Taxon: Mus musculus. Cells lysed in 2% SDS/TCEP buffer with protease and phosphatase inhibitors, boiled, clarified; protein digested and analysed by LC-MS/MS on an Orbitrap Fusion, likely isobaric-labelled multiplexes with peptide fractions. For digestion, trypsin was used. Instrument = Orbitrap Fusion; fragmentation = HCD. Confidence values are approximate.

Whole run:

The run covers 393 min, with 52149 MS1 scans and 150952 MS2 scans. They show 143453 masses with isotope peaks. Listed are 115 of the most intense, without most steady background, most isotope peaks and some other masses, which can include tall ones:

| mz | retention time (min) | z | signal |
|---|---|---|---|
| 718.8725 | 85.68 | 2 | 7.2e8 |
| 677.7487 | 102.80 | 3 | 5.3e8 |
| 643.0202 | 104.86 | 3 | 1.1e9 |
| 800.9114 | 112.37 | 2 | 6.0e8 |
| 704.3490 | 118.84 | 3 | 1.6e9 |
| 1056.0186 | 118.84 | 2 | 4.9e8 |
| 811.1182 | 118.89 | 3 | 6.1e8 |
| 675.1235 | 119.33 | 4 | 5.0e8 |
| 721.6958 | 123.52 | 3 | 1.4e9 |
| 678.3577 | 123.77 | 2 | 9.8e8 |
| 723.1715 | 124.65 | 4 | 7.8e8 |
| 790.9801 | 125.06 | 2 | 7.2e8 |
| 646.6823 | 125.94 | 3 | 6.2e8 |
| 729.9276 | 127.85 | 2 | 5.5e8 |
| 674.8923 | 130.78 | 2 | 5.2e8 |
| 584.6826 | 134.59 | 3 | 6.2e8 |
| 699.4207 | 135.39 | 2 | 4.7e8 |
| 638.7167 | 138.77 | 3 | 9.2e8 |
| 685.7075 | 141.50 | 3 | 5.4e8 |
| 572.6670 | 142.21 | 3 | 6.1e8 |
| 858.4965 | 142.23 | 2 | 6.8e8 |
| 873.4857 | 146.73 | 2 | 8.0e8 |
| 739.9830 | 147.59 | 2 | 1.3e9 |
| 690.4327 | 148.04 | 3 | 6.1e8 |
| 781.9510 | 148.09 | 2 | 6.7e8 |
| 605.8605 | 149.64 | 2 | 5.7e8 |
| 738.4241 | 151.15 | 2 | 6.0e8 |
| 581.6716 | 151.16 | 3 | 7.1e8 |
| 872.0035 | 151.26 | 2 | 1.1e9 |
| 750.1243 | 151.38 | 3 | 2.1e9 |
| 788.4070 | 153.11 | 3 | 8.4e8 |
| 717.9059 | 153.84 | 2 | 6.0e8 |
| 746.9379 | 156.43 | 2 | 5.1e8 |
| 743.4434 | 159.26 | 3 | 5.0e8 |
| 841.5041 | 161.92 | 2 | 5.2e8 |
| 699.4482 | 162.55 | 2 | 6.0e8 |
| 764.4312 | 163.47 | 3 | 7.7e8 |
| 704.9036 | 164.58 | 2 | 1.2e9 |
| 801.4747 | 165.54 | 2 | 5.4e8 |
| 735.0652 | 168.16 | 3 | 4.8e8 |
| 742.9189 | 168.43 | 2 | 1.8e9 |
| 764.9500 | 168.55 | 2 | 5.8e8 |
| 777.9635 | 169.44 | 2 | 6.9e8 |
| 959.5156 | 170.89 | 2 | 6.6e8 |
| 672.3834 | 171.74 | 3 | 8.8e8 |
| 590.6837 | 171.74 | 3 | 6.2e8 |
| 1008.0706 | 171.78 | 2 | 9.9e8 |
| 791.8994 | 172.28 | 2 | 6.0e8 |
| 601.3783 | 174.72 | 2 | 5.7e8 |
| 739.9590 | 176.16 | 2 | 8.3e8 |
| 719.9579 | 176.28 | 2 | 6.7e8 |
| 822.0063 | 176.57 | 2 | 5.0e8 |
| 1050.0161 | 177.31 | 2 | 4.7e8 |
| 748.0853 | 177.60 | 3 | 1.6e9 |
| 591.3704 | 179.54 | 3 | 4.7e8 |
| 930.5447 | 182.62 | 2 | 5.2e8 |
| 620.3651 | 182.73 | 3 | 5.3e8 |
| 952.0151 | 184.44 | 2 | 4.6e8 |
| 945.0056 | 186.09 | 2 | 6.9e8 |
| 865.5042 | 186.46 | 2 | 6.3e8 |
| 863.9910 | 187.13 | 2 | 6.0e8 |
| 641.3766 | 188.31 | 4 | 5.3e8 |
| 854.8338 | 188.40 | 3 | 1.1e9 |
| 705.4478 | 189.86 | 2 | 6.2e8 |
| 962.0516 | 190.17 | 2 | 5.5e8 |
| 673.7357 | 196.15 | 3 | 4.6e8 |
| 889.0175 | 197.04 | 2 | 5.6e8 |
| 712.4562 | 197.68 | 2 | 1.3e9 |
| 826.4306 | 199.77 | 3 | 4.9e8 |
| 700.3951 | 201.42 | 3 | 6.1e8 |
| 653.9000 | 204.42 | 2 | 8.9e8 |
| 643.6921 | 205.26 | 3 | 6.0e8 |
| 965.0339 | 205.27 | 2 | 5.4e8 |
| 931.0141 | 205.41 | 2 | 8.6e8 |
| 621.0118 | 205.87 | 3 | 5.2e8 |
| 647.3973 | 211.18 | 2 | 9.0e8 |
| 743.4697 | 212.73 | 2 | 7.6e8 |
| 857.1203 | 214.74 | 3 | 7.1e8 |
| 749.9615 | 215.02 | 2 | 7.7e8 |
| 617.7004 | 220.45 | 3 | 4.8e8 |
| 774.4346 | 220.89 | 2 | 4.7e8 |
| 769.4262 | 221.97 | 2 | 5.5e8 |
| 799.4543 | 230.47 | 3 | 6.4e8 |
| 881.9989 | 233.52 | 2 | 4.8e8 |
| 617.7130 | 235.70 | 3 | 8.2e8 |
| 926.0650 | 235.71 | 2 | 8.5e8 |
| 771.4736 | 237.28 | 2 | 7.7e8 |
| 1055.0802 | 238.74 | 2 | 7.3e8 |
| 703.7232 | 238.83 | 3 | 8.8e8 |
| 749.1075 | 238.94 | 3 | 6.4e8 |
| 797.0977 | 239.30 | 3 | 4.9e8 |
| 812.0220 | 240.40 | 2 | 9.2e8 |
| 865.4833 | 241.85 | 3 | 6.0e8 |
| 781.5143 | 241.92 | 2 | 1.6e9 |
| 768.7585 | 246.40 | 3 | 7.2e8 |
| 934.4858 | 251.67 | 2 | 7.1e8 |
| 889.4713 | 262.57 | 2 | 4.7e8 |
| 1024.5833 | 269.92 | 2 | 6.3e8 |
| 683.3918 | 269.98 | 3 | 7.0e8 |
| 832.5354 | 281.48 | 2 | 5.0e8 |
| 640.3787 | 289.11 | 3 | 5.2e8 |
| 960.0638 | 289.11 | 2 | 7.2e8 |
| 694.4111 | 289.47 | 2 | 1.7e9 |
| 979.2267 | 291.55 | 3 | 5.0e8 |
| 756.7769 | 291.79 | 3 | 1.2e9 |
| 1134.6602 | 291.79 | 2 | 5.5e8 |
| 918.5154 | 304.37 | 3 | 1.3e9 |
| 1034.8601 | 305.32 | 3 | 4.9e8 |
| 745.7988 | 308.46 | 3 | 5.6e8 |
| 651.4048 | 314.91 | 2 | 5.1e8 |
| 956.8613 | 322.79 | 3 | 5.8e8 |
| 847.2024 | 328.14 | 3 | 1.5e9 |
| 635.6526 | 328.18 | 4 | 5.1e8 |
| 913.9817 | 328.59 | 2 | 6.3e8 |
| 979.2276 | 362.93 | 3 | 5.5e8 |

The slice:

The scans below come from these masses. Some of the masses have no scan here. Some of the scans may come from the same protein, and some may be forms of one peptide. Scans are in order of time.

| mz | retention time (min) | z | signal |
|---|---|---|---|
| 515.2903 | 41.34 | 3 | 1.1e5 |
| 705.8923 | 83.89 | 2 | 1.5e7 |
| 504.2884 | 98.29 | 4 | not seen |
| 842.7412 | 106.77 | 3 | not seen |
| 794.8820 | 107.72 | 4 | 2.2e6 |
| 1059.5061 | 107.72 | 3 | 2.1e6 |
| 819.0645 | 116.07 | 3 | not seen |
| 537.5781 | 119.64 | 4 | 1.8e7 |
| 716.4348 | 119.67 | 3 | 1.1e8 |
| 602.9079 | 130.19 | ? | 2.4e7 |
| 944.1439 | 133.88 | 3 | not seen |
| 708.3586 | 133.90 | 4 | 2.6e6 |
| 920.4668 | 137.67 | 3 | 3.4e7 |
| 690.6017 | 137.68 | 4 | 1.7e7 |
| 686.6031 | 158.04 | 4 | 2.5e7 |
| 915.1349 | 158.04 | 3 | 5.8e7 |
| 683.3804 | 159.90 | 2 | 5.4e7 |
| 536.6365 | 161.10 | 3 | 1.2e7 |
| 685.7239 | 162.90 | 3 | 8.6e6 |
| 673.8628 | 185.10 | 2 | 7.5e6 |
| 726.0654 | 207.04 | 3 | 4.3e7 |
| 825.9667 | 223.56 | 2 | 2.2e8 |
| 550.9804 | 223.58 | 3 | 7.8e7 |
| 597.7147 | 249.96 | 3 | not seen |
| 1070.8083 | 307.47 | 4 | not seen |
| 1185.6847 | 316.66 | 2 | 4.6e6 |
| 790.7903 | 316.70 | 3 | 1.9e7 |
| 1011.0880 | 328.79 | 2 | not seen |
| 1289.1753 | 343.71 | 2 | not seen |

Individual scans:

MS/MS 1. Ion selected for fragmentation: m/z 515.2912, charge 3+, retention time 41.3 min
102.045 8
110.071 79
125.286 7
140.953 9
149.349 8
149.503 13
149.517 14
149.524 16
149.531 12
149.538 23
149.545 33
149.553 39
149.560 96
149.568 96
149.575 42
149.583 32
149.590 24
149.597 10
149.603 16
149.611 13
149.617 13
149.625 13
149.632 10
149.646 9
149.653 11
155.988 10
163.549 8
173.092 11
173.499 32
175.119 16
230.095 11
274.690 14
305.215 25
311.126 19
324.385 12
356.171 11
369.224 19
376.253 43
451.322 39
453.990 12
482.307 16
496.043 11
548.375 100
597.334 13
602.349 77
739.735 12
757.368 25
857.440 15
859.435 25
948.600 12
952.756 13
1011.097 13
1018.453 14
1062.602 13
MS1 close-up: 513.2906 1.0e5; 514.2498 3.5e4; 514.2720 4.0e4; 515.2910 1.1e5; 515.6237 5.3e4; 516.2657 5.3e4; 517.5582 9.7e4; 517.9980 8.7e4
Ions assigned:
m/z 548.375: y2
m/z 110.071: H immonium
m/z 602.349: b3
m/z 376.253: b1
m/z 451.322: y1
m/z 305.215: intact tag
m/z 859.435: b5
m/z 274.690: y2²⁺
Rank 1: (tmtpro)-APEPC(cam)HPK(tmtpro)
Reliability: 0.95
Protein: Cornifin-A (Sprr1a, Q62266) (or a close relative)

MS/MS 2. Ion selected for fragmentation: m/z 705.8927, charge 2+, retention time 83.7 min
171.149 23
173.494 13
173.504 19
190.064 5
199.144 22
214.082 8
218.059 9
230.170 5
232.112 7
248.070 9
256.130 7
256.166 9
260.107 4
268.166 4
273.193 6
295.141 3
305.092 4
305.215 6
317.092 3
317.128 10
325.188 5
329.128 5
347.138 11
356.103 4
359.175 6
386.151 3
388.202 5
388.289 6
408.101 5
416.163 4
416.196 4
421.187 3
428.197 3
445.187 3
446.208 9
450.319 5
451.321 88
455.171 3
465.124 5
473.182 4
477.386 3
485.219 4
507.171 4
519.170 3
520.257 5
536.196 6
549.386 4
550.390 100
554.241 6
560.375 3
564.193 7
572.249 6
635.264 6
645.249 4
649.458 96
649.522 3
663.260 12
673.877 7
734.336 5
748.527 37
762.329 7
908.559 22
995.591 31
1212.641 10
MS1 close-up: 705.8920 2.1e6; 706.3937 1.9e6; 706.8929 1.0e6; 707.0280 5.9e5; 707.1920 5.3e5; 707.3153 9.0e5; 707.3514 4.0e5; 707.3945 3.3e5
Ions assigned:
m/z 550.390: y2
m/z 649.458: y3
m/z 451.321: y1
m/z 748.527: y4
m/z 995.591: y6
m/z 171.149: a2
m/z 199.144: b2
m/z 908.559: y5
m/z 663.260: b6
m/z 347.138: int(SC(cam)V)
m/z 1212.641: y8
m/z 317.128: int(VGC(cam))
m/z 248.070: int(C(cam)S)
m/z 446.208: int(SC(cam)VV)
m/z 256.166: b3
m/z 218.059: int(GC(cam))
m/z 762.329: b7
m/z 232.112: int(C(cam)V-CO)
m/z 359.175: int(C(cam)VV)
m/z 305.215: intact tag
m/z 635.264: a6
m/z 408.101: int(C(cam)SC(cam))
m/z 190.064: int(GC(cam)-CO)
m/z 388.202: a4
m/z 465.124: int(GC(cam)SC(cam))
m/z 734.336: a7
m/z 329.128: int(SC(cam)V-H2O)
m/z 260.107: int(C(cam)V)
m/z 416.196: b4
m/z 305.092: int(GC(cam)S)
m/z 485.219: b5-H2O
m/z 507.171: int(C(cam)SC(cam)V)
m/z 645.249: b6-H2O
Rank 1: VVGC(cam)SC(cam)VVVK(tmtpro)
Reliability: 0.99
Protein: Small ribosomal subunit protein eS12 (Rps12, P63323)

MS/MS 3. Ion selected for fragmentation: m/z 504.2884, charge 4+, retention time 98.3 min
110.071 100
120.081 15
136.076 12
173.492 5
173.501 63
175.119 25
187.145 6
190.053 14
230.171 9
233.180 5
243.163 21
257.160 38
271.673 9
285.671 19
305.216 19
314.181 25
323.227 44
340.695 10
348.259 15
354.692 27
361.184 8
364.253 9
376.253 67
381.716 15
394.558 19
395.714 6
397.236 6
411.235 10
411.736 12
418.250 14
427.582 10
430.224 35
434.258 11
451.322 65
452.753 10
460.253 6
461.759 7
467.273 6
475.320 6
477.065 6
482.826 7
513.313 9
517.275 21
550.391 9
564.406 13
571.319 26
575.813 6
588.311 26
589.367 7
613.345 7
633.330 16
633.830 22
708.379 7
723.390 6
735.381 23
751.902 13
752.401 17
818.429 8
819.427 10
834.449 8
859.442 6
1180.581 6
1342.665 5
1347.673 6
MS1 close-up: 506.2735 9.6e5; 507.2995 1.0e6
Ions assigned:
m/z 110.071: H immonium
m/z 451.322: y1
m/z 354.692: b3²⁺
m/z 571.319: b2
m/z 633.830: b8²⁺ isotope
m/z 305.216: intact tag
m/z 633.330: b8²⁺
m/z 564.406: y2
m/z 411.736: b4²⁺ isotope
m/z 434.258: b1
m/z 452.753: b5-H2O²⁺
m/z 411.235: b4²⁺
m/z 461.759: b5²⁺
m/z 708.379: b3
m/z 575.813: b7²⁺
Rank 1: (tmtpro)-EHHITIDDPSLK(tmtpro) as its M+1 isotope
Reliability: 0.99
Protein: Protein mono-ADP-ribosyltransferase PARP3 (Parp3, Q3ULW8)

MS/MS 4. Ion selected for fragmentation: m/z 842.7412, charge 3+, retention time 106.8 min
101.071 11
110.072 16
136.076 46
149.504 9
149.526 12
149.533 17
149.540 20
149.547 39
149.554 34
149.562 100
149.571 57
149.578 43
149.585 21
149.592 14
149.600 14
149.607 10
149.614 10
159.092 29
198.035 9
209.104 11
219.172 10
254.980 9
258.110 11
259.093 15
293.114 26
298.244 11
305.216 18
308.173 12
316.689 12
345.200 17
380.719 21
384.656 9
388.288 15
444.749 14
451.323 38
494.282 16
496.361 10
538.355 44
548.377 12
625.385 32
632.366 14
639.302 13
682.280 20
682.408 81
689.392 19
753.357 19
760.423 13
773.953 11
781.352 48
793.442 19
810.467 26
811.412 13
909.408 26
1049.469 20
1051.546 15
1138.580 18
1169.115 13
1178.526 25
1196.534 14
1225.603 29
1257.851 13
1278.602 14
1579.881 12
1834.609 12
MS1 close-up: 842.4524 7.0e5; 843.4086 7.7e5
Ions assigned:
m/z 682.408: y4
m/z 781.352: b8
m/z 136.076: Y immonium
m/z 538.355: y2
m/z 451.323: y1
m/z 625.385: y3
m/z 159.092: W immonium
m/z 810.467: y5
m/z 909.408: b9
m/z 1178.526: b11-H2O
m/z 682.280: b7
m/z 793.442: y5-NH3
m/z 753.357: a8
m/z 305.216: intact tag
m/z 110.072: H immonium
m/z 1196.534: b11
m/z 639.302: b12-H2O²⁺
m/z 308.173: b3
m/z 101.071: Q immonium
Rank 1: VAHSDDGVQWTVYEEQGSSK(tmtpro)
Reliability: 0.99
Protein: Lactadherin (Mfge8, P21956)

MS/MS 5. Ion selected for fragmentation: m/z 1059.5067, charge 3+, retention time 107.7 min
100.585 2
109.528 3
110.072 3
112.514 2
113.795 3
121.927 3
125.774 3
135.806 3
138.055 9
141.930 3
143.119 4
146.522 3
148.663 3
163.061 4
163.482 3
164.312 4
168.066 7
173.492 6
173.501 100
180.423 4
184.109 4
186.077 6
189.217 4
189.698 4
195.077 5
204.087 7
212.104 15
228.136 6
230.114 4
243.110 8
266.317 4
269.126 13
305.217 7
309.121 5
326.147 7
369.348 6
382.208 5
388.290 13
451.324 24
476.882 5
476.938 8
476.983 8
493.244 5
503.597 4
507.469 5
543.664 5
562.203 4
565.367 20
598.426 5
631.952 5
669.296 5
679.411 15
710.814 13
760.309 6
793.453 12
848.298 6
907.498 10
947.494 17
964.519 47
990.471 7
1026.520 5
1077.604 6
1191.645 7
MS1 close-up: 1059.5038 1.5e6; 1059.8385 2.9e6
Ions assigned:
m/z 964.519: y6
m/z 451.324: y1
m/z 565.367: y2
m/z 947.494: y6-NH3
m/z 679.411: y3
m/z 212.104: b2
m/z 269.126: b3
m/z 793.453: y4
m/z 907.498: y5
m/z 990.471: b9
m/z 305.217: intact tag
m/z 1191.645: y8
m/z 1077.604: y7
m/z 382.208: b4
m/z 493.244: b5-NH3
m/z 195.077: b2-NH3
m/z 184.109: a2
m/z 110.072: H immonium
Rank 1: NPGIQVHEDYDC(cam)TLNQTNIGNNNNK(tmtpro)
Reliability: 0.99
Protein: Protein mono-ADP-ribosyltransferase PARP3 (Parp3, Q3ULW8)

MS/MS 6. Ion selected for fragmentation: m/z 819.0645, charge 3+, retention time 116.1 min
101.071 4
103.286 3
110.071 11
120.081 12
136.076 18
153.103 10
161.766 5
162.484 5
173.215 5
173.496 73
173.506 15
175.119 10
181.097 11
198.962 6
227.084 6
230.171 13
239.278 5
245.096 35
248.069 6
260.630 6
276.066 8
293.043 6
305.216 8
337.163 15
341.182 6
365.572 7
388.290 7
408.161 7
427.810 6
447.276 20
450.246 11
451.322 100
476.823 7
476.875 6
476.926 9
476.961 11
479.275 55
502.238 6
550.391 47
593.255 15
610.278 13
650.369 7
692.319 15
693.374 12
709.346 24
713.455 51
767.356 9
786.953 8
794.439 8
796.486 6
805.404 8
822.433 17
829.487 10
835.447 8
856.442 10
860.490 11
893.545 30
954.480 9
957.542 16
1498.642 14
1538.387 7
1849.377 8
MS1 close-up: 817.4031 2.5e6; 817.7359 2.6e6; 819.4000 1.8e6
Ions assigned:
m/z 451.322: y1
m/z 479.275: y5²⁺
m/z 713.455: y3
m/z 550.391: y2
m/z 245.096: int(PM(ox))
m/z 893.545: y5-CH4SO
m/z 709.346: b6
m/z 447.276: y5-CH4SO²⁺
m/z 136.076: Y immonium
m/z 822.433: b7
m/z 957.542: y5
m/z 337.163: b3
m/z 692.319: b6-NH3
m/z 593.255: b5-NH3
m/z 1498.642: b13
m/z 610.278: b5
m/z 860.490: y4
m/z 450.246: b4
m/z 110.071: H immonium
m/z 805.404: b7-NH3
m/z 794.439: a7
m/z 305.216: intact tag
m/z 276.066: int(C(cam)D)
m/z 408.161: int(PM(ox)Y)
m/z 796.486: y4-CH4SO
m/z 248.069: int(C(cam)D-CO)
m/z 101.071: a1
Rank 1: QAHLC(cam)VLASNC(cam)DEPM(ox)YVK(tmtpro)
Reliability: 0.99
Protein: Small ribosomal subunit protein eS12 (Rps12, P63323)

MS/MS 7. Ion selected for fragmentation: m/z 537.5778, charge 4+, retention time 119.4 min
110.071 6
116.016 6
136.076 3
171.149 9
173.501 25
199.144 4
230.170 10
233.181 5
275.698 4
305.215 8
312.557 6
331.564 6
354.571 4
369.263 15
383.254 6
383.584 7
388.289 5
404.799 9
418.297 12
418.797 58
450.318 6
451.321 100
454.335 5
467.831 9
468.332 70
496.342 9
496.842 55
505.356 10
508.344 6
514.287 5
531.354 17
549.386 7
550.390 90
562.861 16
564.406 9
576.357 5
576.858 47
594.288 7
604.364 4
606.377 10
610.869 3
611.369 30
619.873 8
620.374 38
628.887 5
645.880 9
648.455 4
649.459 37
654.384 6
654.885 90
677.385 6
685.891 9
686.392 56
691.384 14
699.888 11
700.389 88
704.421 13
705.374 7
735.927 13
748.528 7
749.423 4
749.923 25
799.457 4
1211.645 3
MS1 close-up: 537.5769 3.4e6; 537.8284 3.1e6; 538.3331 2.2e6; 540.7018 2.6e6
Against scan 2, the neutral mass is about 736.51 Da heavier. The peaks in common include that scan's y1, y2, y3 and y4.
Ions assigned:
m/z 451.321: y1
m/z 550.390: y2
m/z 700.389: b7²⁺
m/z 468.332: b3²⁺
m/z 418.797: b2²⁺
m/z 496.842: b4²⁺
m/z 576.858: b5²⁺
m/z 620.374: b6²⁺
m/z 649.459: y3
m/z 611.369: b6-H2O²⁺
m/z 749.923: b8²⁺
m/z 369.263: b1²⁺
m/z 691.384: b7-H2O²⁺
m/z 171.149: int(VV-CO)
m/z 305.215: intact tag
m/z 748.528: y4
m/z 799.457: b9²⁺
m/z 275.698: y2²⁺
m/z 199.144: int(VV)
Rank 1: (tmtpro)-K(tmtpro)VVGC(cam)SC(cam)VVVK(tmtpro)
Reliability: 0.99
Protein: Small ribosomal subunit protein eS12 (Rps12, P63323)

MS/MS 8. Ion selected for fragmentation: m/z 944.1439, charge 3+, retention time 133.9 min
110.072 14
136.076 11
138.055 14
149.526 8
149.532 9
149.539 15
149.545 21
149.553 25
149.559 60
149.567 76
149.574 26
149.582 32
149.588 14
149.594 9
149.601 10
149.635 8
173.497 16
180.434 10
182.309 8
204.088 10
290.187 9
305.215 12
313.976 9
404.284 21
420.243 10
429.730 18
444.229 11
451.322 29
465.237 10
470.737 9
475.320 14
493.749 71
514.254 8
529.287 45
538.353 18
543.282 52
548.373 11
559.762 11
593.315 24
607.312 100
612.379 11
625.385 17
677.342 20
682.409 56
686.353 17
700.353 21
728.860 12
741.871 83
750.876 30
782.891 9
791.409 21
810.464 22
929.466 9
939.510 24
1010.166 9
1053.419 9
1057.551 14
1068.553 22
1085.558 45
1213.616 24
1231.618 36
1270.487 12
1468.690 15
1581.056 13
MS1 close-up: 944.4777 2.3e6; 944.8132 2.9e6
Compared with scan 4, this peptide measures about 304.21 Da heavier. Shared peaks include scan 4's y1, y2, y3, y4 and y5. Moved by the same mass: that scan's b3 to 612.379, b8 to 1085.558, b9 to 1213.616.
Ions assigned:
m/z 607.312: b9²⁺
m/z 741.871: b11-H2O²⁺
m/z 493.749: b7²⁺
m/z 682.409: y4
m/z 543.282: b8²⁺
m/z 1085.558: b8
m/z 1231.618: y8
m/z 750.876: b11²⁺
m/z 451.322: y1
m/z 939.510: y6
m/z 1213.616: b9
m/z 810.464: y5
m/z 1068.553: y7
m/z 700.353: b10²⁺
m/z 404.284: b1
m/z 791.409: b12-H2O²⁺
m/z 538.353: y2
m/z 625.385: y3
m/z 110.072: H immonium
m/z 475.320: b2
m/z 305.215: intact tag
m/z 612.379: b3
m/z 136.076: Y immonium
m/z 465.237: b6²⁺
m/z 929.466: b6
Rank 1: (tmtpro)-VAHSDDGVQWTVYEEQGSSK(tmtpro)
Reliability: 0.99
Protein: Lactadherin (Mfge8, P21956)

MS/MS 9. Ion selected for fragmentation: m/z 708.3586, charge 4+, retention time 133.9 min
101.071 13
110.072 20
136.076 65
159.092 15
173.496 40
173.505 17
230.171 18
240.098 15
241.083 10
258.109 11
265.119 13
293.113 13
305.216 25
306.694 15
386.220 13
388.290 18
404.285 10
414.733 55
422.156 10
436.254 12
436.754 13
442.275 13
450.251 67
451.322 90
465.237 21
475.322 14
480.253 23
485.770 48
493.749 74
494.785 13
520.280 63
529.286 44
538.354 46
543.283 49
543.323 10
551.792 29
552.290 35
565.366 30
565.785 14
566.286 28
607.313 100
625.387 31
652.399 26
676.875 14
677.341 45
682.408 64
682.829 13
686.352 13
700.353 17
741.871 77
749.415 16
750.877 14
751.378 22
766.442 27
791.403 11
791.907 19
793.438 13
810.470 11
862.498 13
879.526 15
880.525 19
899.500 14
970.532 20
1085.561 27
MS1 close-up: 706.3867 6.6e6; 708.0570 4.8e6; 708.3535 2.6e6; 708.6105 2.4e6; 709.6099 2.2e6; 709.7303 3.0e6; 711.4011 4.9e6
Same neutral mass as scan 8, in a different charge state and at about the same time. Shared peaks include that scan's b9²⁺, b10²⁺, b11²⁺, y1, y2, y3, y4 and y5.
Ions assigned:
m/z 607.313: b9²⁺
m/z 451.322: y1
m/z 741.871: b11-H2O²⁺
m/z 493.749: b7²⁺
m/z 136.076: Y immonium
m/z 682.408: y4
m/z 543.283: b8²⁺
m/z 538.354: y2
m/z 625.387: y3
m/z 1085.561: b8
m/z 305.216: intact tag
m/z 751.378: b11²⁺ isotope
m/z 465.237: b6²⁺
m/z 110.072: H immonium
m/z 791.907: b12-H2O²⁺ isotope
m/z 700.353: b10²⁺
m/z 306.694: b3²⁺
m/z 159.092: W immonium
m/z 240.098: int(EQ-H2O)
m/z 750.877: b11²⁺
m/z 475.322: b2
m/z 265.119: int(YE-CO)
m/z 101.071: Q immonium
m/z 293.113: int(YE)
m/z 793.438: y5-NH3
m/z 791.403: b12-H2O²⁺
m/z 810.470: y5
m/z 258.109: int(EQ)
m/z 422.156: int(YEE)
m/z 404.285: b1
Rank 1: (tmtpro)-VAHSDDGVQWTVYEEQGSSK(tmtpro)
Reliability: 0.99
Protein: Lactadherin (Mfge8, P21956)
Probable second peptide in the scan: (tmtpro)-HTLDGAAC(cam)LLNSNK(tmtpro) (3+), giving b2 543.323, y2 565.366, y3 652.399, y4 766.442, y5 879.526, b6 899.500, b7 970.532

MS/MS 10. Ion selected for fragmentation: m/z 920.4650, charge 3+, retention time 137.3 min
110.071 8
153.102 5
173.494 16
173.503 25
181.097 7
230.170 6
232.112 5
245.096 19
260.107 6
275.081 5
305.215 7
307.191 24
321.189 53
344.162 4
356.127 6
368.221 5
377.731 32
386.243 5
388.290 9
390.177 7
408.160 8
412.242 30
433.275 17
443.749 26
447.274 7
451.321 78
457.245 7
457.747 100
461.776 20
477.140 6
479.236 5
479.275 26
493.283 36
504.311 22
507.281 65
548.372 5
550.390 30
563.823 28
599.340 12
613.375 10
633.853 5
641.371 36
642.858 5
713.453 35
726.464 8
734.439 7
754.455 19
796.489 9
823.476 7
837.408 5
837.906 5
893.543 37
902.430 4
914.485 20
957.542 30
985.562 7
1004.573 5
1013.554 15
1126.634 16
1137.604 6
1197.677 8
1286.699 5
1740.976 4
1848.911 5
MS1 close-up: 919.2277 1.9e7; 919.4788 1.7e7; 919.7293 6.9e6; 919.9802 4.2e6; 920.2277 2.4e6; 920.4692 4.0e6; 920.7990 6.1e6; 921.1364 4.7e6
Compared with scan 6, this peptide measures about 304.20 Da heavier. The peaks in common include that scan's y1, y2, y3, y5 and y5²⁺. Moved by the same mass: that scan's b3 to 641.371, b4 to 754.455, b5 to 914.485, b6 to 1013.554, b7 to 1126.634.
Ions assigned:
m/z 457.747: b5²⁺
m/z 451.321: y1
m/z 507.281: b6²⁺
m/z 321.189: b3²⁺
m/z 893.543: y5-CH4SO
m/z 641.371: b3
m/z 713.453: y3
m/z 377.731: b4²⁺
m/z 550.390: y2
m/z 957.542: y5
m/z 563.823: b7²⁺
m/z 479.275: y5²⁺
m/z 504.311: b2
m/z 914.485: b5
m/z 754.455: b4
m/z 245.096: int(PM(ox))
m/z 433.275: b1
m/z 1126.634: b7
m/z 1013.554: b6
m/z 599.340: b8²⁺
m/z 613.375: a3
m/z 796.489: y4-CH4SO
m/z 1197.677: b8
m/z 408.160: int(PM(ox)Y)
m/z 726.464: a4
m/z 110.071: H immonium
m/z 305.215: intact tag
m/z 447.274: y5-CH4SO²⁺
m/z 985.562: a6
m/z 477.140: int(SNC(cam)D)
m/z 260.107: int(C(cam)V)
m/z 837.906: b12²⁺ isotope
m/z 232.112: int(C(cam)V-CO)
m/z 642.858: b9²⁺
m/z 633.853: b9-H2O²⁺
m/z 275.081: int(NC(cam))
m/z 837.408: b12²⁺
Rank 1: (tmtpro)-QAHLC(cam)VLASNC(cam)DEPM(ox)YVK(tmtpro)
Reliability: 0.99
Protein: Small ribosomal subunit protein eS12 (Rps12, P63323)

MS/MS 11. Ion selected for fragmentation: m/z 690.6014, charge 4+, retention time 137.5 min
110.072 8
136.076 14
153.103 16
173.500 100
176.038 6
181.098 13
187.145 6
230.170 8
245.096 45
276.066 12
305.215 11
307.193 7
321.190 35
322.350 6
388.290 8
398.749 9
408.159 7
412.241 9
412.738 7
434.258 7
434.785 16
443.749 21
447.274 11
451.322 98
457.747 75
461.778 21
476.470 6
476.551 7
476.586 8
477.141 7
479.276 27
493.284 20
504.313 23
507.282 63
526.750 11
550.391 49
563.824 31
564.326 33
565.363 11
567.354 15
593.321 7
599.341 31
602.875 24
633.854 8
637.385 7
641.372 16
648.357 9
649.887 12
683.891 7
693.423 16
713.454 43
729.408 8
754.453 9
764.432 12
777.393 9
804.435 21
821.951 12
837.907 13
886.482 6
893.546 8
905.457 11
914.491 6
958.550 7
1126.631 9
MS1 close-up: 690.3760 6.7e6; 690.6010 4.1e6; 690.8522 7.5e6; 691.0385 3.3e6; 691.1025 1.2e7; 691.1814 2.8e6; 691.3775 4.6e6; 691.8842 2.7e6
The same neutral mass as scan 10, at another charge and at about the same time. Shared peaks include scan 10's b6²⁺, b7, b7²⁺, b8²⁺, y1, y2, y3 and y5²⁺.
Ions assigned:
m/z 451.322: y1
m/z 457.747: b5²⁺
m/z 507.282: b6²⁺
m/z 550.391: y2
m/z 245.096: int(PM(ox))
m/z 713.454: y3
m/z 321.190: b3²⁺
m/z 564.326: b7²⁺ isotope
m/z 599.341: b8²⁺
m/z 563.824: b7²⁺
m/z 479.276: y5²⁺
m/z 504.313: b2
m/z 641.372: b3
m/z 136.076: Y immonium
m/z 276.066: int(C(cam)D)
m/z 305.215: intact tag
m/z 447.274: y5-CH4SO²⁺
m/z 754.453: b4
m/z 1126.631: b7
m/z 893.546: y5-CH4SO
m/z 110.072: H immonium
m/z 633.854: b9-H2O²⁺
m/z 408.159: int(PM(ox)Y)
m/z 477.141: int(SNC(cam)D)
m/z 914.491: b5
Rank 1: (tmtpro)-QAHLC(cam)VLASNC(cam)DEPM(ox)YVK(tmtpro)
Reliability: 0.99
Protein: Small ribosomal subunit protein eS12 (Rps12, P63323)

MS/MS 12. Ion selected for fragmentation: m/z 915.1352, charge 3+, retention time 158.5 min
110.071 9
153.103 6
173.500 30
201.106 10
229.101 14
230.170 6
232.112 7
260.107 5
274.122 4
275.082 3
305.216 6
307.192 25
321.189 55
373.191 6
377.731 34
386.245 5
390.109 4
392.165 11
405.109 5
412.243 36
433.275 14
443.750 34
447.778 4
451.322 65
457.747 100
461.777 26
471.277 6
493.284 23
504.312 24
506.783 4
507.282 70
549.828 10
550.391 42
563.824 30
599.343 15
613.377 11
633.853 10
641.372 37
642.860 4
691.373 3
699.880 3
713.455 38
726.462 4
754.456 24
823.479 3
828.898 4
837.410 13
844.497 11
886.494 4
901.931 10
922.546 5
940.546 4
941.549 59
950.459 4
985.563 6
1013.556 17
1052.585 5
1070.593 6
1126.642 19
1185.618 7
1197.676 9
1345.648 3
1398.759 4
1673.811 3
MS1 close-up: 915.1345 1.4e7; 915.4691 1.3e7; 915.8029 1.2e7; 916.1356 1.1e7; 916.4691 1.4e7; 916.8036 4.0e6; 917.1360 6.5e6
Against scan 10, this peptide measures about 15.99 Da lighter. Shared peaks include scan 10's b7²⁺, b8, b8²⁺, b9²⁺, b12²⁺, y1, y2 and y3. Shifted by that mass, divided by the ion's charge: scan 10's y5 to 941.549, y5²⁺ to 471.277.
Ions assigned:
m/z 457.747: b5²⁺
m/z 507.282: b6²⁺
m/z 451.322: y1
m/z 941.549: y5
m/z 321.189: b3²⁺
m/z 550.391: y2
m/z 713.455: y3
m/z 641.372: b3
m/z 377.731: b4²⁺
m/z 563.824: b7²⁺
m/z 504.312: b2
m/z 754.456: b4
m/z 1126.642: b7
m/z 1013.556: b6
m/z 599.343: b8²⁺
m/z 433.275: b1
m/z 229.101: int(PM)
m/z 837.410: b12²⁺
m/z 392.165: int(PMY)
m/z 613.377: a3
m/z 844.497: y4
m/z 633.853: b9-H2O²⁺
m/z 901.931: b13²⁺
m/z 201.106: int(PM-CO)
m/z 1197.676: b8
m/z 110.071: H immonium
m/z 1185.618: y7
m/z 232.112: int(C(cam)V-CO)
m/z 1070.593: y6
m/z 985.563: a6
m/z 305.216: intact tag
m/z 373.191: int(LC(cam)V)
m/z 471.277: y5²⁺
m/z 405.109: int(C(cam)DE)
m/z 260.107: int(C(cam)V)
m/z 1052.585: y6-H2O
m/z 726.462: a4
m/z 828.898: b12-NH3²⁺
m/z 642.860: b9²⁺
m/z 390.109: int(NC(cam)D)
m/z 1398.759: b10
m/z 274.122: int(LC(cam))
m/z 950.459: b14²⁺
m/z 1673.811: b12
m/z 691.373: b10-NH3²⁺
m/z 275.082: int(NC(cam))
m/z 699.880: b10²⁺
m/z 1345.648: y8
Rank 1: (tmtpro)-QAHLC(cam)VLASNC(cam)DEPMYVK(tmtpro)
Reliability: 0.99
Protein: Small ribosomal subunit protein eS12 (Rps12, P63323)

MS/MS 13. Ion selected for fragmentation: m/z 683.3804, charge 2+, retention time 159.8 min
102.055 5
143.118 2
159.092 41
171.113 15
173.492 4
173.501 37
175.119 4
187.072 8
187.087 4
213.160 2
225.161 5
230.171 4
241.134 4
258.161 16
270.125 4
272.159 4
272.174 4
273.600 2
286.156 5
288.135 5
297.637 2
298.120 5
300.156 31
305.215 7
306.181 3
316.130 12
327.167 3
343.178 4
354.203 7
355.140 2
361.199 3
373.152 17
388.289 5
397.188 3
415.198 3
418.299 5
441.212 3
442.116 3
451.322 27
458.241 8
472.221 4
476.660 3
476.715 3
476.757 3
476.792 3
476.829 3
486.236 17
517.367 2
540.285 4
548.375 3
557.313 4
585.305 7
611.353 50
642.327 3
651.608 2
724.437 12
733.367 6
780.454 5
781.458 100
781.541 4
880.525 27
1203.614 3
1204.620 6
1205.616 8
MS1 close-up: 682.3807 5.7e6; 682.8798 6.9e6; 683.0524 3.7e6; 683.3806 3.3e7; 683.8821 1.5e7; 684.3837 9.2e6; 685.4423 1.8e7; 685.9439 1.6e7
Ions assigned:
m/z 781.458: y4
m/z 611.353: y2
m/z 159.092: W immonium
m/z 300.156: b3
m/z 880.525: y5
m/z 451.322: y1
m/z 373.152: int(GEW)
m/z 486.236: b4
m/z 258.161: int(WV-CO)
m/z 171.113: b2
m/z 316.130: int(EW)
m/z 724.437: y3
m/z 458.241: a4
m/z 187.072: int(GE)
m/z 305.215: intact tag
m/z 585.305: b5
m/z 298.120: int(EW-H2O)
m/z 286.156: int(WV)
m/z 288.135: int(EW-CO)
m/z 102.055: E immonium
m/z 343.178: int(WVG)
m/z 272.159: a3
m/z 557.313: a5
m/z 472.221: int(GEWV)
m/z 642.327: b6
m/z 397.188: int(EWV-H2O)
m/z 415.198: int(EWV)
m/z 143.118: a2
m/z 355.140: int(GEW-H2O)
Rank 1: LGEWVGLC(cam)K(tmtpro)
Reliability: 0.99
Protein: Small ribosomal subunit protein eS12 (Rps12, P63323)

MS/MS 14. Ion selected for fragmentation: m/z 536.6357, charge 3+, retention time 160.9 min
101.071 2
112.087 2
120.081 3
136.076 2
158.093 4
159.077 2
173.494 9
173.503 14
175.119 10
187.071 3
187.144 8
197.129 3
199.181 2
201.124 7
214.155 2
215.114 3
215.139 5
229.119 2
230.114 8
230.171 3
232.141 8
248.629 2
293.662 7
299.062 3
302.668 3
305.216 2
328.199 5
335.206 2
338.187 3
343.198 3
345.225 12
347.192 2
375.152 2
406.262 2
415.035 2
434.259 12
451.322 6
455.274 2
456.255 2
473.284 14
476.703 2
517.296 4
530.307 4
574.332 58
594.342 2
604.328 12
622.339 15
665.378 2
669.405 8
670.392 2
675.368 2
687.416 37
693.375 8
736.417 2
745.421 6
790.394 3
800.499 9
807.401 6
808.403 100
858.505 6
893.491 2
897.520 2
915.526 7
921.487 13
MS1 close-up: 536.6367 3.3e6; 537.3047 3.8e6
Ions assigned:
m/z 808.403: b5
m/z 574.332: y5
m/z 687.416: y6
m/z 622.339: b3
m/z 473.284: y4
m/z 921.487: b6
m/z 345.225: y3
m/z 604.328: b3-H2O
m/z 434.259: b1
m/z 175.119: y1
m/z 800.499: y7
m/z 232.141: y2
m/z 187.144: int(LT-CO)
m/z 230.114: int(TQ)
m/z 669.405: y6-H2O
m/z 693.375: b4
m/z 915.526: y8
m/z 201.124: int(DI-CO)
m/z 328.199: y3-NH3
m/z 215.139: int(LT)
m/z 517.296: b2-H2O
m/z 158.093: y1-NH3
m/z 215.114: y2-NH3
m/z 197.129: int(LT-H2O)
m/z 343.198: int(LTQ)
m/z 790.394: b5-H2O
m/z 187.071: int(AD)
m/z 893.491: a6
m/z 455.274: y4-H2O
m/z 159.077: int(SA)
m/z 594.342: a3
m/z 456.255: y4-NH3
m/z 335.206: y6-H2O²⁺
m/z 101.071: Q immonium
m/z 305.216: intact tag
m/z 665.378: a4
m/z 675.368: b4-H2O
m/z 897.520: y8-H2O
m/z 406.262: a1
m/z 375.152: int(TSAD)
m/z 670.392: y6-NH3
m/z 112.087: R-NH3 immonium
m/z 229.119: int(DI)
Rank 1: (tmtpro)-ETSADILTQIGR
Reliability: 0.99
Protein: Voltage-gated monoatomic cation channel TMEM109 (Tmem109, Q3UBX0)

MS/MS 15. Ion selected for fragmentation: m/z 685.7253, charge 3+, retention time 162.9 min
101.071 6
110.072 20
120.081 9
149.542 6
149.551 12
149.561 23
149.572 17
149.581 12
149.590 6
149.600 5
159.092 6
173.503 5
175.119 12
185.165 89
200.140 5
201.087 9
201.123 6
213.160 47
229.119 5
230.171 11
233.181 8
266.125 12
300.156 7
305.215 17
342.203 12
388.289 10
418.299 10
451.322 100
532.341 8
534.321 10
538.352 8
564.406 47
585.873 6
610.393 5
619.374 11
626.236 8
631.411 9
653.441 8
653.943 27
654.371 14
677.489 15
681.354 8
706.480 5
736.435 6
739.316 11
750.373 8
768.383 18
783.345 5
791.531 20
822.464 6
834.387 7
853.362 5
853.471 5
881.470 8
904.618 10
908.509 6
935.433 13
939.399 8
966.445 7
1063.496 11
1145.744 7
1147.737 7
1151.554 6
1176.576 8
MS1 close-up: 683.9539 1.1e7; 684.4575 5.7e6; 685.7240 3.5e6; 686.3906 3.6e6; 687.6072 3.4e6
Ions assigned:
m/z 451.322: y1
m/z 185.165: a2
m/z 564.406: y2
m/z 213.160: b2
m/z 110.072: H immonium
m/z 791.531: y4
m/z 305.215: intact tag
m/z 677.489: y3
m/z 266.125: int(HQ)
m/z 342.203: b3
m/z 904.618: y5
m/z 201.087: int(EA)
m/z 300.156: int(VEA)
m/z 201.123: int(VE-CO)
m/z 101.071: Q immonium
m/z 1151.554: b10
m/z 229.119: int(VE)
Rank 1: LVEALC(cam)AEHQINLIK(tmtpro)
Reliability: 0.99
Protein: Small ribosomal subunit protein eS12 (Rps12, P63323)

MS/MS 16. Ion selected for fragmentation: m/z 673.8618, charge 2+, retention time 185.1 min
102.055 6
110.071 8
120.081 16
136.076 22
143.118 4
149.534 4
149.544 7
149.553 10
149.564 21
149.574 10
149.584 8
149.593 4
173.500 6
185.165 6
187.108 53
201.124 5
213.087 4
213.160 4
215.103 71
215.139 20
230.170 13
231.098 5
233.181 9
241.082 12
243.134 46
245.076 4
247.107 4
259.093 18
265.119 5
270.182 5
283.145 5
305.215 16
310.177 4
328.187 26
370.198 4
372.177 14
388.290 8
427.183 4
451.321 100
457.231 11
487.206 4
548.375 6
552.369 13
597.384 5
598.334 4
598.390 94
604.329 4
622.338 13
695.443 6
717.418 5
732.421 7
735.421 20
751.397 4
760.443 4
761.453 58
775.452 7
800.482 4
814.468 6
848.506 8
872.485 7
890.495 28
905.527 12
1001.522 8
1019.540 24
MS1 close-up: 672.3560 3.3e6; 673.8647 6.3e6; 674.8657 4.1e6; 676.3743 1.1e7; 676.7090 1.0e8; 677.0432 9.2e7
Ions assigned:
m/z 451.321: y1
m/z 598.390: y2
m/z 215.103: b2
m/z 761.453: y3
m/z 187.108: a2
m/z 243.134: int(IE)
m/z 890.495: y4
m/z 328.187: b3
m/z 1019.540: y5
m/z 136.076: Y immonium
m/z 215.139: int(IE-CO)
m/z 259.093: int(EE)
m/z 120.081: F immonium
m/z 305.215: intact tag
m/z 372.177: int(IEE)
m/z 241.082: int(EE-H2O)
m/z 457.231: b4
m/z 1001.522: y5-H2O
m/z 872.485: y4-H2O
m/z 102.055: E immonium
m/z 185.165: int(VI-CO)
m/z 231.098: int(EE-CO)
m/z 310.177: b3-H2O
m/z 213.160: int(VI)
Rank 1: DVIEEYFK(tmtpro)
Reliability: 0.99
Protein: Small ribosomal subunit protein eS12 (Rps12, P63323)

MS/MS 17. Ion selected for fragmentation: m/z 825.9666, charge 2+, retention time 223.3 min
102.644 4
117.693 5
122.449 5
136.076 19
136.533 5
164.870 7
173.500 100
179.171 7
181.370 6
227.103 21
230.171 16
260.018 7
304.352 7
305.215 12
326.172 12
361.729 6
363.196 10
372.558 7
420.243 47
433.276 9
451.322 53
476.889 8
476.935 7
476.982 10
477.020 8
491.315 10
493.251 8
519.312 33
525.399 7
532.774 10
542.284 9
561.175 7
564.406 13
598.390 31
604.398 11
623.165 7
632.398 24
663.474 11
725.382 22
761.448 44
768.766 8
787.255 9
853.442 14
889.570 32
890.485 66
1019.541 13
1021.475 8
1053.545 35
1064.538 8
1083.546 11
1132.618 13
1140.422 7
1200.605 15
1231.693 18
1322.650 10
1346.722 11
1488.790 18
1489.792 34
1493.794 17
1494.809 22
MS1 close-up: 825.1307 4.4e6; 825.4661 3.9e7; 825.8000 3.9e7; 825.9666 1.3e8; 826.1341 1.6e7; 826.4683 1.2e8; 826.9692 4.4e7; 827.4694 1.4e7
Against scan 16, the neutral mass is about 304.21 Da heavier. Shared peaks include scan 16's y1, y2 and y5. Shifted by that mass: scan 16's b2 to 519.312, b3 to 632.398, b4 to 761.448.
Ions assigned:
m/z 890.485: b5
m/z 451.322: y1
m/z 420.243: b1
m/z 761.448: b4
m/z 1053.545: b6
m/z 519.312: b2
m/z 598.390: y2
m/z 632.398: b3
m/z 136.076: Y immonium
m/z 1231.693: y7
m/z 1200.605: b7
m/z 1019.541: y5
m/z 1132.618: y6
m/z 305.215: intact tag
m/z 604.398: a3
m/z 491.315: a2
Rank 1: (tmtpro)-DVIEEYFK(tmtpro)
Reliability: 0.99
Protein: Small ribosomal subunit protein eS12 (Rps12, P63323)

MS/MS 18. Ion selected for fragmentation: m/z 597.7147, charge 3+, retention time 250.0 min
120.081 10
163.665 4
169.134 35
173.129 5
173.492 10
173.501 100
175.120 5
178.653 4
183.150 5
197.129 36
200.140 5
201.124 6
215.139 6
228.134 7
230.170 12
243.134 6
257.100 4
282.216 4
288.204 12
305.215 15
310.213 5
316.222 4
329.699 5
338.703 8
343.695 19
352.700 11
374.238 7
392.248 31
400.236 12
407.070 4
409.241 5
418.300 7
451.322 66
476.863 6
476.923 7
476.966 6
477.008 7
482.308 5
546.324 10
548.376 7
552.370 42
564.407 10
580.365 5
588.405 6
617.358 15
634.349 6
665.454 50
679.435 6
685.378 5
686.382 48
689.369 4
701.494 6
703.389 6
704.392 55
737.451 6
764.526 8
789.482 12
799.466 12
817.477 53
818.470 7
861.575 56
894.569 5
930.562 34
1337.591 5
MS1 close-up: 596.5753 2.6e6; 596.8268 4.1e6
Ions assigned:
m/z 451.322: y1
m/z 861.575: y5
m/z 704.392: b5
m/z 817.477: b6
m/z 665.454: y3
m/z 686.382: b5-H2O
m/z 552.370: y2
m/z 197.129: int(PV)
m/z 169.134: int(PV-CO)
m/z 930.562: b7
m/z 392.248: b1
m/z 305.215: intact tag
m/z 617.358: b4
m/z 799.466: b6-H2O
m/z 789.482: a6
m/z 546.324: b3
m/z 764.526: y4
m/z 201.124: int(SL)
m/z 215.139: int(LT)
m/z 310.213: int(LPV)
m/z 173.129: int(SL-CO)
Rank 1: (tmtpro)-SPGASLLPVLTK(tmtpro)
Reliability: 0.99
Protein: Triokinase/FMN cyclase (Tkfc, Q8VC30)

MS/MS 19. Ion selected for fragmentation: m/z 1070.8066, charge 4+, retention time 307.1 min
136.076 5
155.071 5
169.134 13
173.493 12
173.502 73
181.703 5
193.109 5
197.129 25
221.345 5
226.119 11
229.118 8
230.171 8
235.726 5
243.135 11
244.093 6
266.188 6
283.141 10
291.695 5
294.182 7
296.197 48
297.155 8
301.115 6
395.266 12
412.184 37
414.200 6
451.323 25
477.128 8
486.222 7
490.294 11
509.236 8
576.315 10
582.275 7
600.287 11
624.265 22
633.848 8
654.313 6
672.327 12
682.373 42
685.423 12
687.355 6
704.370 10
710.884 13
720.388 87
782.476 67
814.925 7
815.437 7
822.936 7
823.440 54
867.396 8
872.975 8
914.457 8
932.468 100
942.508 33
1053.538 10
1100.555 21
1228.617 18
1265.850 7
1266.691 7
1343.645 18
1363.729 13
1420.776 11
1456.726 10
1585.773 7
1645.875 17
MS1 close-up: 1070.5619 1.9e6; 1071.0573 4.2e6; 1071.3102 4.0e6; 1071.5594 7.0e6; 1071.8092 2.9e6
Ions assigned:
m/z 932.468: b6
m/z 720.388: b4
m/z 782.476: y4
m/z 823.440: y12²⁺
m/z 296.197: int(PVV)
m/z 682.373: y9²⁺
m/z 412.184: int(DPAQ)
m/z 942.508: y5
m/z 451.323: y1
m/z 197.129: int(PV)
m/z 624.265: int(PDPAQD)
m/z 1100.555: b8
m/z 1343.645: b10
m/z 1228.617: b9
m/z 1645.875: y12
m/z 169.134: int(PV-CO)
m/z 710.884: y10²⁺
m/z 1363.729: y9
m/z 685.423: y3
m/z 395.266: int(PVVV)
m/z 226.119: int(QP)
m/z 490.294: b2
m/z 243.135: int(IE)
m/z 576.315: y7-H2O²⁺
m/z 1053.538: y6-NH3
m/z 1456.726: b11
m/z 283.141: int(GQP)
m/z 297.155: int(PAQ)
m/z 509.236: int(PDPAQ)
m/z 633.848: y8²⁺
m/z 872.975: y13²⁺
m/z 229.118: int(DI)
m/z 914.457: b6-H2O
m/z 1585.773: b12
m/z 1266.691: y8
m/z 486.222: int(QDIE)
m/z 582.275: int(PPVQC(cam))
m/z 814.925: y12-NH3²⁺
m/z 294.182: int(PPV)
m/z 654.313: int(PAQDIE)
m/z 301.115: int(DGQ)
m/z 244.093: int(QD)
m/z 414.200: int(LDGQ)
Rank 1: (tmtpro)-GQTEPDPAQDIELELDGQPVVVPQGPPVQC(cam)PSFK(tmtpro)
Reliability: 0.99
Protein: Protein mono-ADP-ribosyltransferase PARP3 (Parp3, Q3ULW8)

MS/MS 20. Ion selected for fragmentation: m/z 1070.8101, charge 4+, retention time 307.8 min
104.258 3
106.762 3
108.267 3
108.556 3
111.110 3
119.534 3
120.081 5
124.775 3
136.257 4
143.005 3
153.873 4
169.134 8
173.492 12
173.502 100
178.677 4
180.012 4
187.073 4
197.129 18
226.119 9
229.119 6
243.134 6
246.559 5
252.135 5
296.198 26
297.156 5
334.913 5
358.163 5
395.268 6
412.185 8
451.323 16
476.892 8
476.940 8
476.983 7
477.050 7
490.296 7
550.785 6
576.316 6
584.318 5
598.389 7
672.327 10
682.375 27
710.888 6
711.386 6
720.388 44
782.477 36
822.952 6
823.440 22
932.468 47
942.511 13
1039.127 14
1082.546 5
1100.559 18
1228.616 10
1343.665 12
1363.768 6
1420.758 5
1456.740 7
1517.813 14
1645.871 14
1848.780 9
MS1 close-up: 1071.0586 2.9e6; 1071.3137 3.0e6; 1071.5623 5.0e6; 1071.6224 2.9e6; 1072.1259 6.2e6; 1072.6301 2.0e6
The same precursor as scan 19. Recurring here: that scan's b11, y1, y4, y5, y9²⁺, y10²⁺, y12 and y12²⁺.
Ions assigned:
m/z 932.468: b6
m/z 720.388: b4
m/z 782.477: y4
m/z 682.375: y9²⁺
m/z 296.198: int(PVV)
m/z 823.440: y12²⁺
m/z 197.129: int(PV)
m/z 1100.559: b8
m/z 451.323: y1
m/z 1645.871: y12
m/z 1517.813: y25-H2O²⁺
m/z 942.511: y5
m/z 1343.665: b10
m/z 1228.616: b9
m/z 226.119: int(QP)
m/z 169.134: int(PV-CO)
m/z 412.185: int(DPAQ)
m/z 598.389: y2
m/z 490.296: b2
m/z 1456.740: b11
m/z 395.268: int(PVVV)
m/z 711.386: y10²⁺ isotope
m/z 576.316: y7-H2O²⁺
m/z 229.119: int(DI)
m/z 243.134: int(IE)
m/z 710.888: y10²⁺
m/z 1420.758: y10
m/z 120.081: F immonium
m/z 358.163: int(DIE)
m/z 297.156: int(PAQ)
m/z 252.135: int(GPP)
m/z 1082.546: b8-H2O
Rank 1: (tmtpro)-GQTEPDPAQDIELELDGQPVVVPQGPPVQC(cam)PSFK(tmtpro)
Reliability: 0.90
Protein: Protein mono-ADP-ribosyltransferase PARP3 (Parp3, Q3ULW8)

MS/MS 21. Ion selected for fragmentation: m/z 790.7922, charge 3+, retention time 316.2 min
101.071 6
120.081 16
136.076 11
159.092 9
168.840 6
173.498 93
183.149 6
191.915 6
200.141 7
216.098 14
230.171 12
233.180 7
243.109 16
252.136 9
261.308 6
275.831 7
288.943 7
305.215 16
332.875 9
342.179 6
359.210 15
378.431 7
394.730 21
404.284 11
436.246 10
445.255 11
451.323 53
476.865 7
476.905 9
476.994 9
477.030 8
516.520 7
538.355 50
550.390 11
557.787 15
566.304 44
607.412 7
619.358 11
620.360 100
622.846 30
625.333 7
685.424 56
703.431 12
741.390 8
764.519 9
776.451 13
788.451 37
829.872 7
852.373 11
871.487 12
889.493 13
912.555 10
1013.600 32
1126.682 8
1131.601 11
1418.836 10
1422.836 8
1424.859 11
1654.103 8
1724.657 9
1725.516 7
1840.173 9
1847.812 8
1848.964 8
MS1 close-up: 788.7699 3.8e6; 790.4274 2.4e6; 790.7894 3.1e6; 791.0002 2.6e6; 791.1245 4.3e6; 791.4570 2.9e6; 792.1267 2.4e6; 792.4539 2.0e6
Ions assigned:
m/z 620.360: b3
m/z 685.424: y3
m/z 451.323: y1
m/z 538.355: y2
m/z 788.451: b5
m/z 1013.600: y6
m/z 120.081: F immonium
m/z 305.215: intact tag
m/z 889.493: b6
m/z 871.487: b6-H2O
m/z 1131.601: b8
m/z 912.555: y5
m/z 1126.682: y7
m/z 625.333: int(PATQNL)
m/z 101.071: Q immonium
Rank 1: (tmtpro)-SLDPATQNLITNIFSK(tmtpro)
Reliability: 0.99
Protein: Protein mono-ADP-ribosyltransferase PARP3 (Parp3, Q3ULW8)

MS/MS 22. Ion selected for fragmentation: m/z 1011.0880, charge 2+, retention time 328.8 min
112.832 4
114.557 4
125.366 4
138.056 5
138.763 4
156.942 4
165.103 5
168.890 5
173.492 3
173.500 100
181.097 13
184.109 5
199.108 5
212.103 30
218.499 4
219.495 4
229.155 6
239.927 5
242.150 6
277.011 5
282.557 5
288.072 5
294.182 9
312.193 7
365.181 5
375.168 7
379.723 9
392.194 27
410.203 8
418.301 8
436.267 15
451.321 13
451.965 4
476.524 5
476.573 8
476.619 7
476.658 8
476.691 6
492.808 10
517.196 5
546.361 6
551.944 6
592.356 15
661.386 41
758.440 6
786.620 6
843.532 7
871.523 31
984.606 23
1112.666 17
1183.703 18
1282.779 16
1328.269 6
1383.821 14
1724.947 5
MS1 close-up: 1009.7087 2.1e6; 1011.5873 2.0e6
Ions assigned:
m/z 661.386: b3
m/z 871.523: b5
m/z 984.606: b6
m/z 1183.703: b8
m/z 1112.666: b7
m/z 1282.779: b9
m/z 1383.821: b10
m/z 410.203: int(TPNP)
m/z 418.301: b1
m/z 312.193: y3-H2O
m/z 843.532: a5
m/z 229.155: y2
m/z 758.440: b4
m/z 546.361: b2
Rank 1: (tmtpro)-IQDPLLQAVTPNPTLP
Reliability: 0.99
Protein: tRNA (guanine-N(7)-)-methyltransferase (Mettl1, Q9Z120)

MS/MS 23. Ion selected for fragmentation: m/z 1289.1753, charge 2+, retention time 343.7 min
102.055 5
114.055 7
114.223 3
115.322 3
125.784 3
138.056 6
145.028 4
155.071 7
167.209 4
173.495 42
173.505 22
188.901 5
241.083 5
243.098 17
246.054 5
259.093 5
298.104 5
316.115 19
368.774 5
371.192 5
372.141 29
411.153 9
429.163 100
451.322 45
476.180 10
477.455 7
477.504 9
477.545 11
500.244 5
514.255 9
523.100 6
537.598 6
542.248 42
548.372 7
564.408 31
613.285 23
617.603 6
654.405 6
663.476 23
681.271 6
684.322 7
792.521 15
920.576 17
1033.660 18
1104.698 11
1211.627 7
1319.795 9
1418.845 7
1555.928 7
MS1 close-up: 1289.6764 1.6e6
Ions assigned:
m/z 429.163: b4
m/z 451.322: y1
m/z 542.248: b5
m/z 564.408: y2
m/z 372.141: b3
m/z 613.285: b6
m/z 663.476: y3
m/z 316.115: int(EEG)
m/z 1033.660: y6
m/z 243.098: b2
m/z 920.576: y5
m/z 792.521: y4
m/z 1104.698: y7
m/z 476.180: int(M(ox)DVN)
m/z 514.255: a5
m/z 1319.795: y9
m/z 411.153: b4-H2O
m/z 684.322: b7
m/z 114.055: b1
m/z 259.093: int(EE)
m/z 371.192: int(LQE)
m/z 298.104: int(EEG-H2O)
m/z 241.083: int(EE-H2O)
m/z 102.055: E immonium
Rank 1: (ac)-AEEGIAAGGVM(ox)DVNTALQEVLK(tmtpro)
Reliability: 0.99
Protein: Small ribosomal subunit protein eS12 (Rps12, P63323)

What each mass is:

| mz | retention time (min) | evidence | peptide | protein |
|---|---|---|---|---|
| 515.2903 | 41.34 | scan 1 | (tmtpro)-APEPC(cam)HPK(tmtpro) | Sprr1a (or a close relative) |
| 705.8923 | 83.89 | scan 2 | VVGC(cam)SC(cam)VVVK(tmtpro) | Rps12 |
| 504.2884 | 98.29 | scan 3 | (tmtpro)-EHHITIDDPSLK(tmtpro) as its M+1 isotope | Parp3 |
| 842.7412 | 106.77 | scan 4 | VAHSDDGVQWTVYEEQGSSK(tmtpro) | Mfge8 |
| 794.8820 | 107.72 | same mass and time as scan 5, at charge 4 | NPGIQVHEDYDC(cam)TLNQTNIGNNNNK(tmtpro) | Parp3 |
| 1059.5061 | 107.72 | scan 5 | NPGIQVHEDYDC(cam)TLNQTNIGNNNNK(tmtpro) | Parp3 |
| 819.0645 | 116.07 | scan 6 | QAHLC(cam)VLASNC(cam)DEPM(ox)YVK(tmtpro) | Rps12 |
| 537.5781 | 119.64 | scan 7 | (tmtpro)-K(tmtpro)VVGC(cam)SC(cam)VVVK(tmtpro) | Rps12 |
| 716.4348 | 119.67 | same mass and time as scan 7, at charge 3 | (tmtpro)-K(tmtpro)VVGC(cam)SC(cam)VVVK(tmtpro) | Rps12 |
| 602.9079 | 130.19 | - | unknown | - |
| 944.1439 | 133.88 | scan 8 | (tmtpro)-VAHSDDGVQWTVYEEQGSSK(tmtpro) | Mfge8 |
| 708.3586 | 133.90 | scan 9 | (tmtpro)-VAHSDDGVQWTVYEEQGSSK(tmtpro) | Mfge8 |
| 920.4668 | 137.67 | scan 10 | (tmtpro)-QAHLC(cam)VLASNC(cam)DEPM(ox)YVK(tmtpro) | Rps12 |
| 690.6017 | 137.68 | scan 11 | (tmtpro)-QAHLC(cam)VLASNC(cam)DEPM(ox)YVK(tmtpro) | Rps12 |
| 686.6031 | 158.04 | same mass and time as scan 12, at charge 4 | (tmtpro)-QAHLC(cam)VLASNC(cam)DEPMYVK(tmtpro) | Rps12 |
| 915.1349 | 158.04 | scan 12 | (tmtpro)-QAHLC(cam)VLASNC(cam)DEPMYVK(tmtpro) | Rps12 |
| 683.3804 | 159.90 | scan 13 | LGEWVGLC(cam)K(tmtpro) | Rps12 |
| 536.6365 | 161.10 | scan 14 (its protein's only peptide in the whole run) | (tmtpro)-ETSADILTQIGR | Tmem109 (rests on one peptide) |
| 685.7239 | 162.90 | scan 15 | LVEALC(cam)AEHQINLIK(tmtpro) | Rps12 |
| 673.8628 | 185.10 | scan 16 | DVIEEYFK(tmtpro) | Rps12 |
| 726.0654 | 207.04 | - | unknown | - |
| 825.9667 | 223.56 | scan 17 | (tmtpro)-DVIEEYFK(tmtpro) | Rps12 |
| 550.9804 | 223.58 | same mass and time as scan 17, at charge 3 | (tmtpro)-DVIEEYFK(tmtpro) | Rps12 |
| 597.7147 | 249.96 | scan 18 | (tmtpro)-SPGASLLPVLTK(tmtpro) | Tkfc |
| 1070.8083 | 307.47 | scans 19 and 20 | (tmtpro)-GQTEPDPAQDIELELDGQPVVVPQGPPVQC(cam)PSFK(tmtpro) | Parp3 |
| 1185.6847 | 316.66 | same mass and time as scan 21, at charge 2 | (tmtpro)-SLDPATQNLITNIFSK(tmtpro) | Parp3 |
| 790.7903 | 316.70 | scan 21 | (tmtpro)-SLDPATQNLITNIFSK(tmtpro) | Parp3 |
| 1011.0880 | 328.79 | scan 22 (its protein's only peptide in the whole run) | (tmtpro)-IQDPLLQAVTPNPTLP | Mettl1 (rests on one peptide) |
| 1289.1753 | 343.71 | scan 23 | (ac)-AEEGIAAGGVM(ox)DVNTALQEVLK(tmtpro) | Rps12 |

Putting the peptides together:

- Scans 2, 6, 7, 10, 11, 12, 13, 15, 16, 17 and 23: 7 peptides of Small ribosomal subunit protein eS12 (Rps12, P63323). These scans cover residues 2-23, 46-78, 85-93, 102-112 and 122-129 of its 132 residues.
- Scans 3, 5, 19, 20 and 21: 4 peptides of Protein mono-ADP-ribosyltransferase PARP3 (Parp3, Q3ULW8). These scans cover residues 55-79, 183-198, 449-460 and 473-506 of its 533 residues.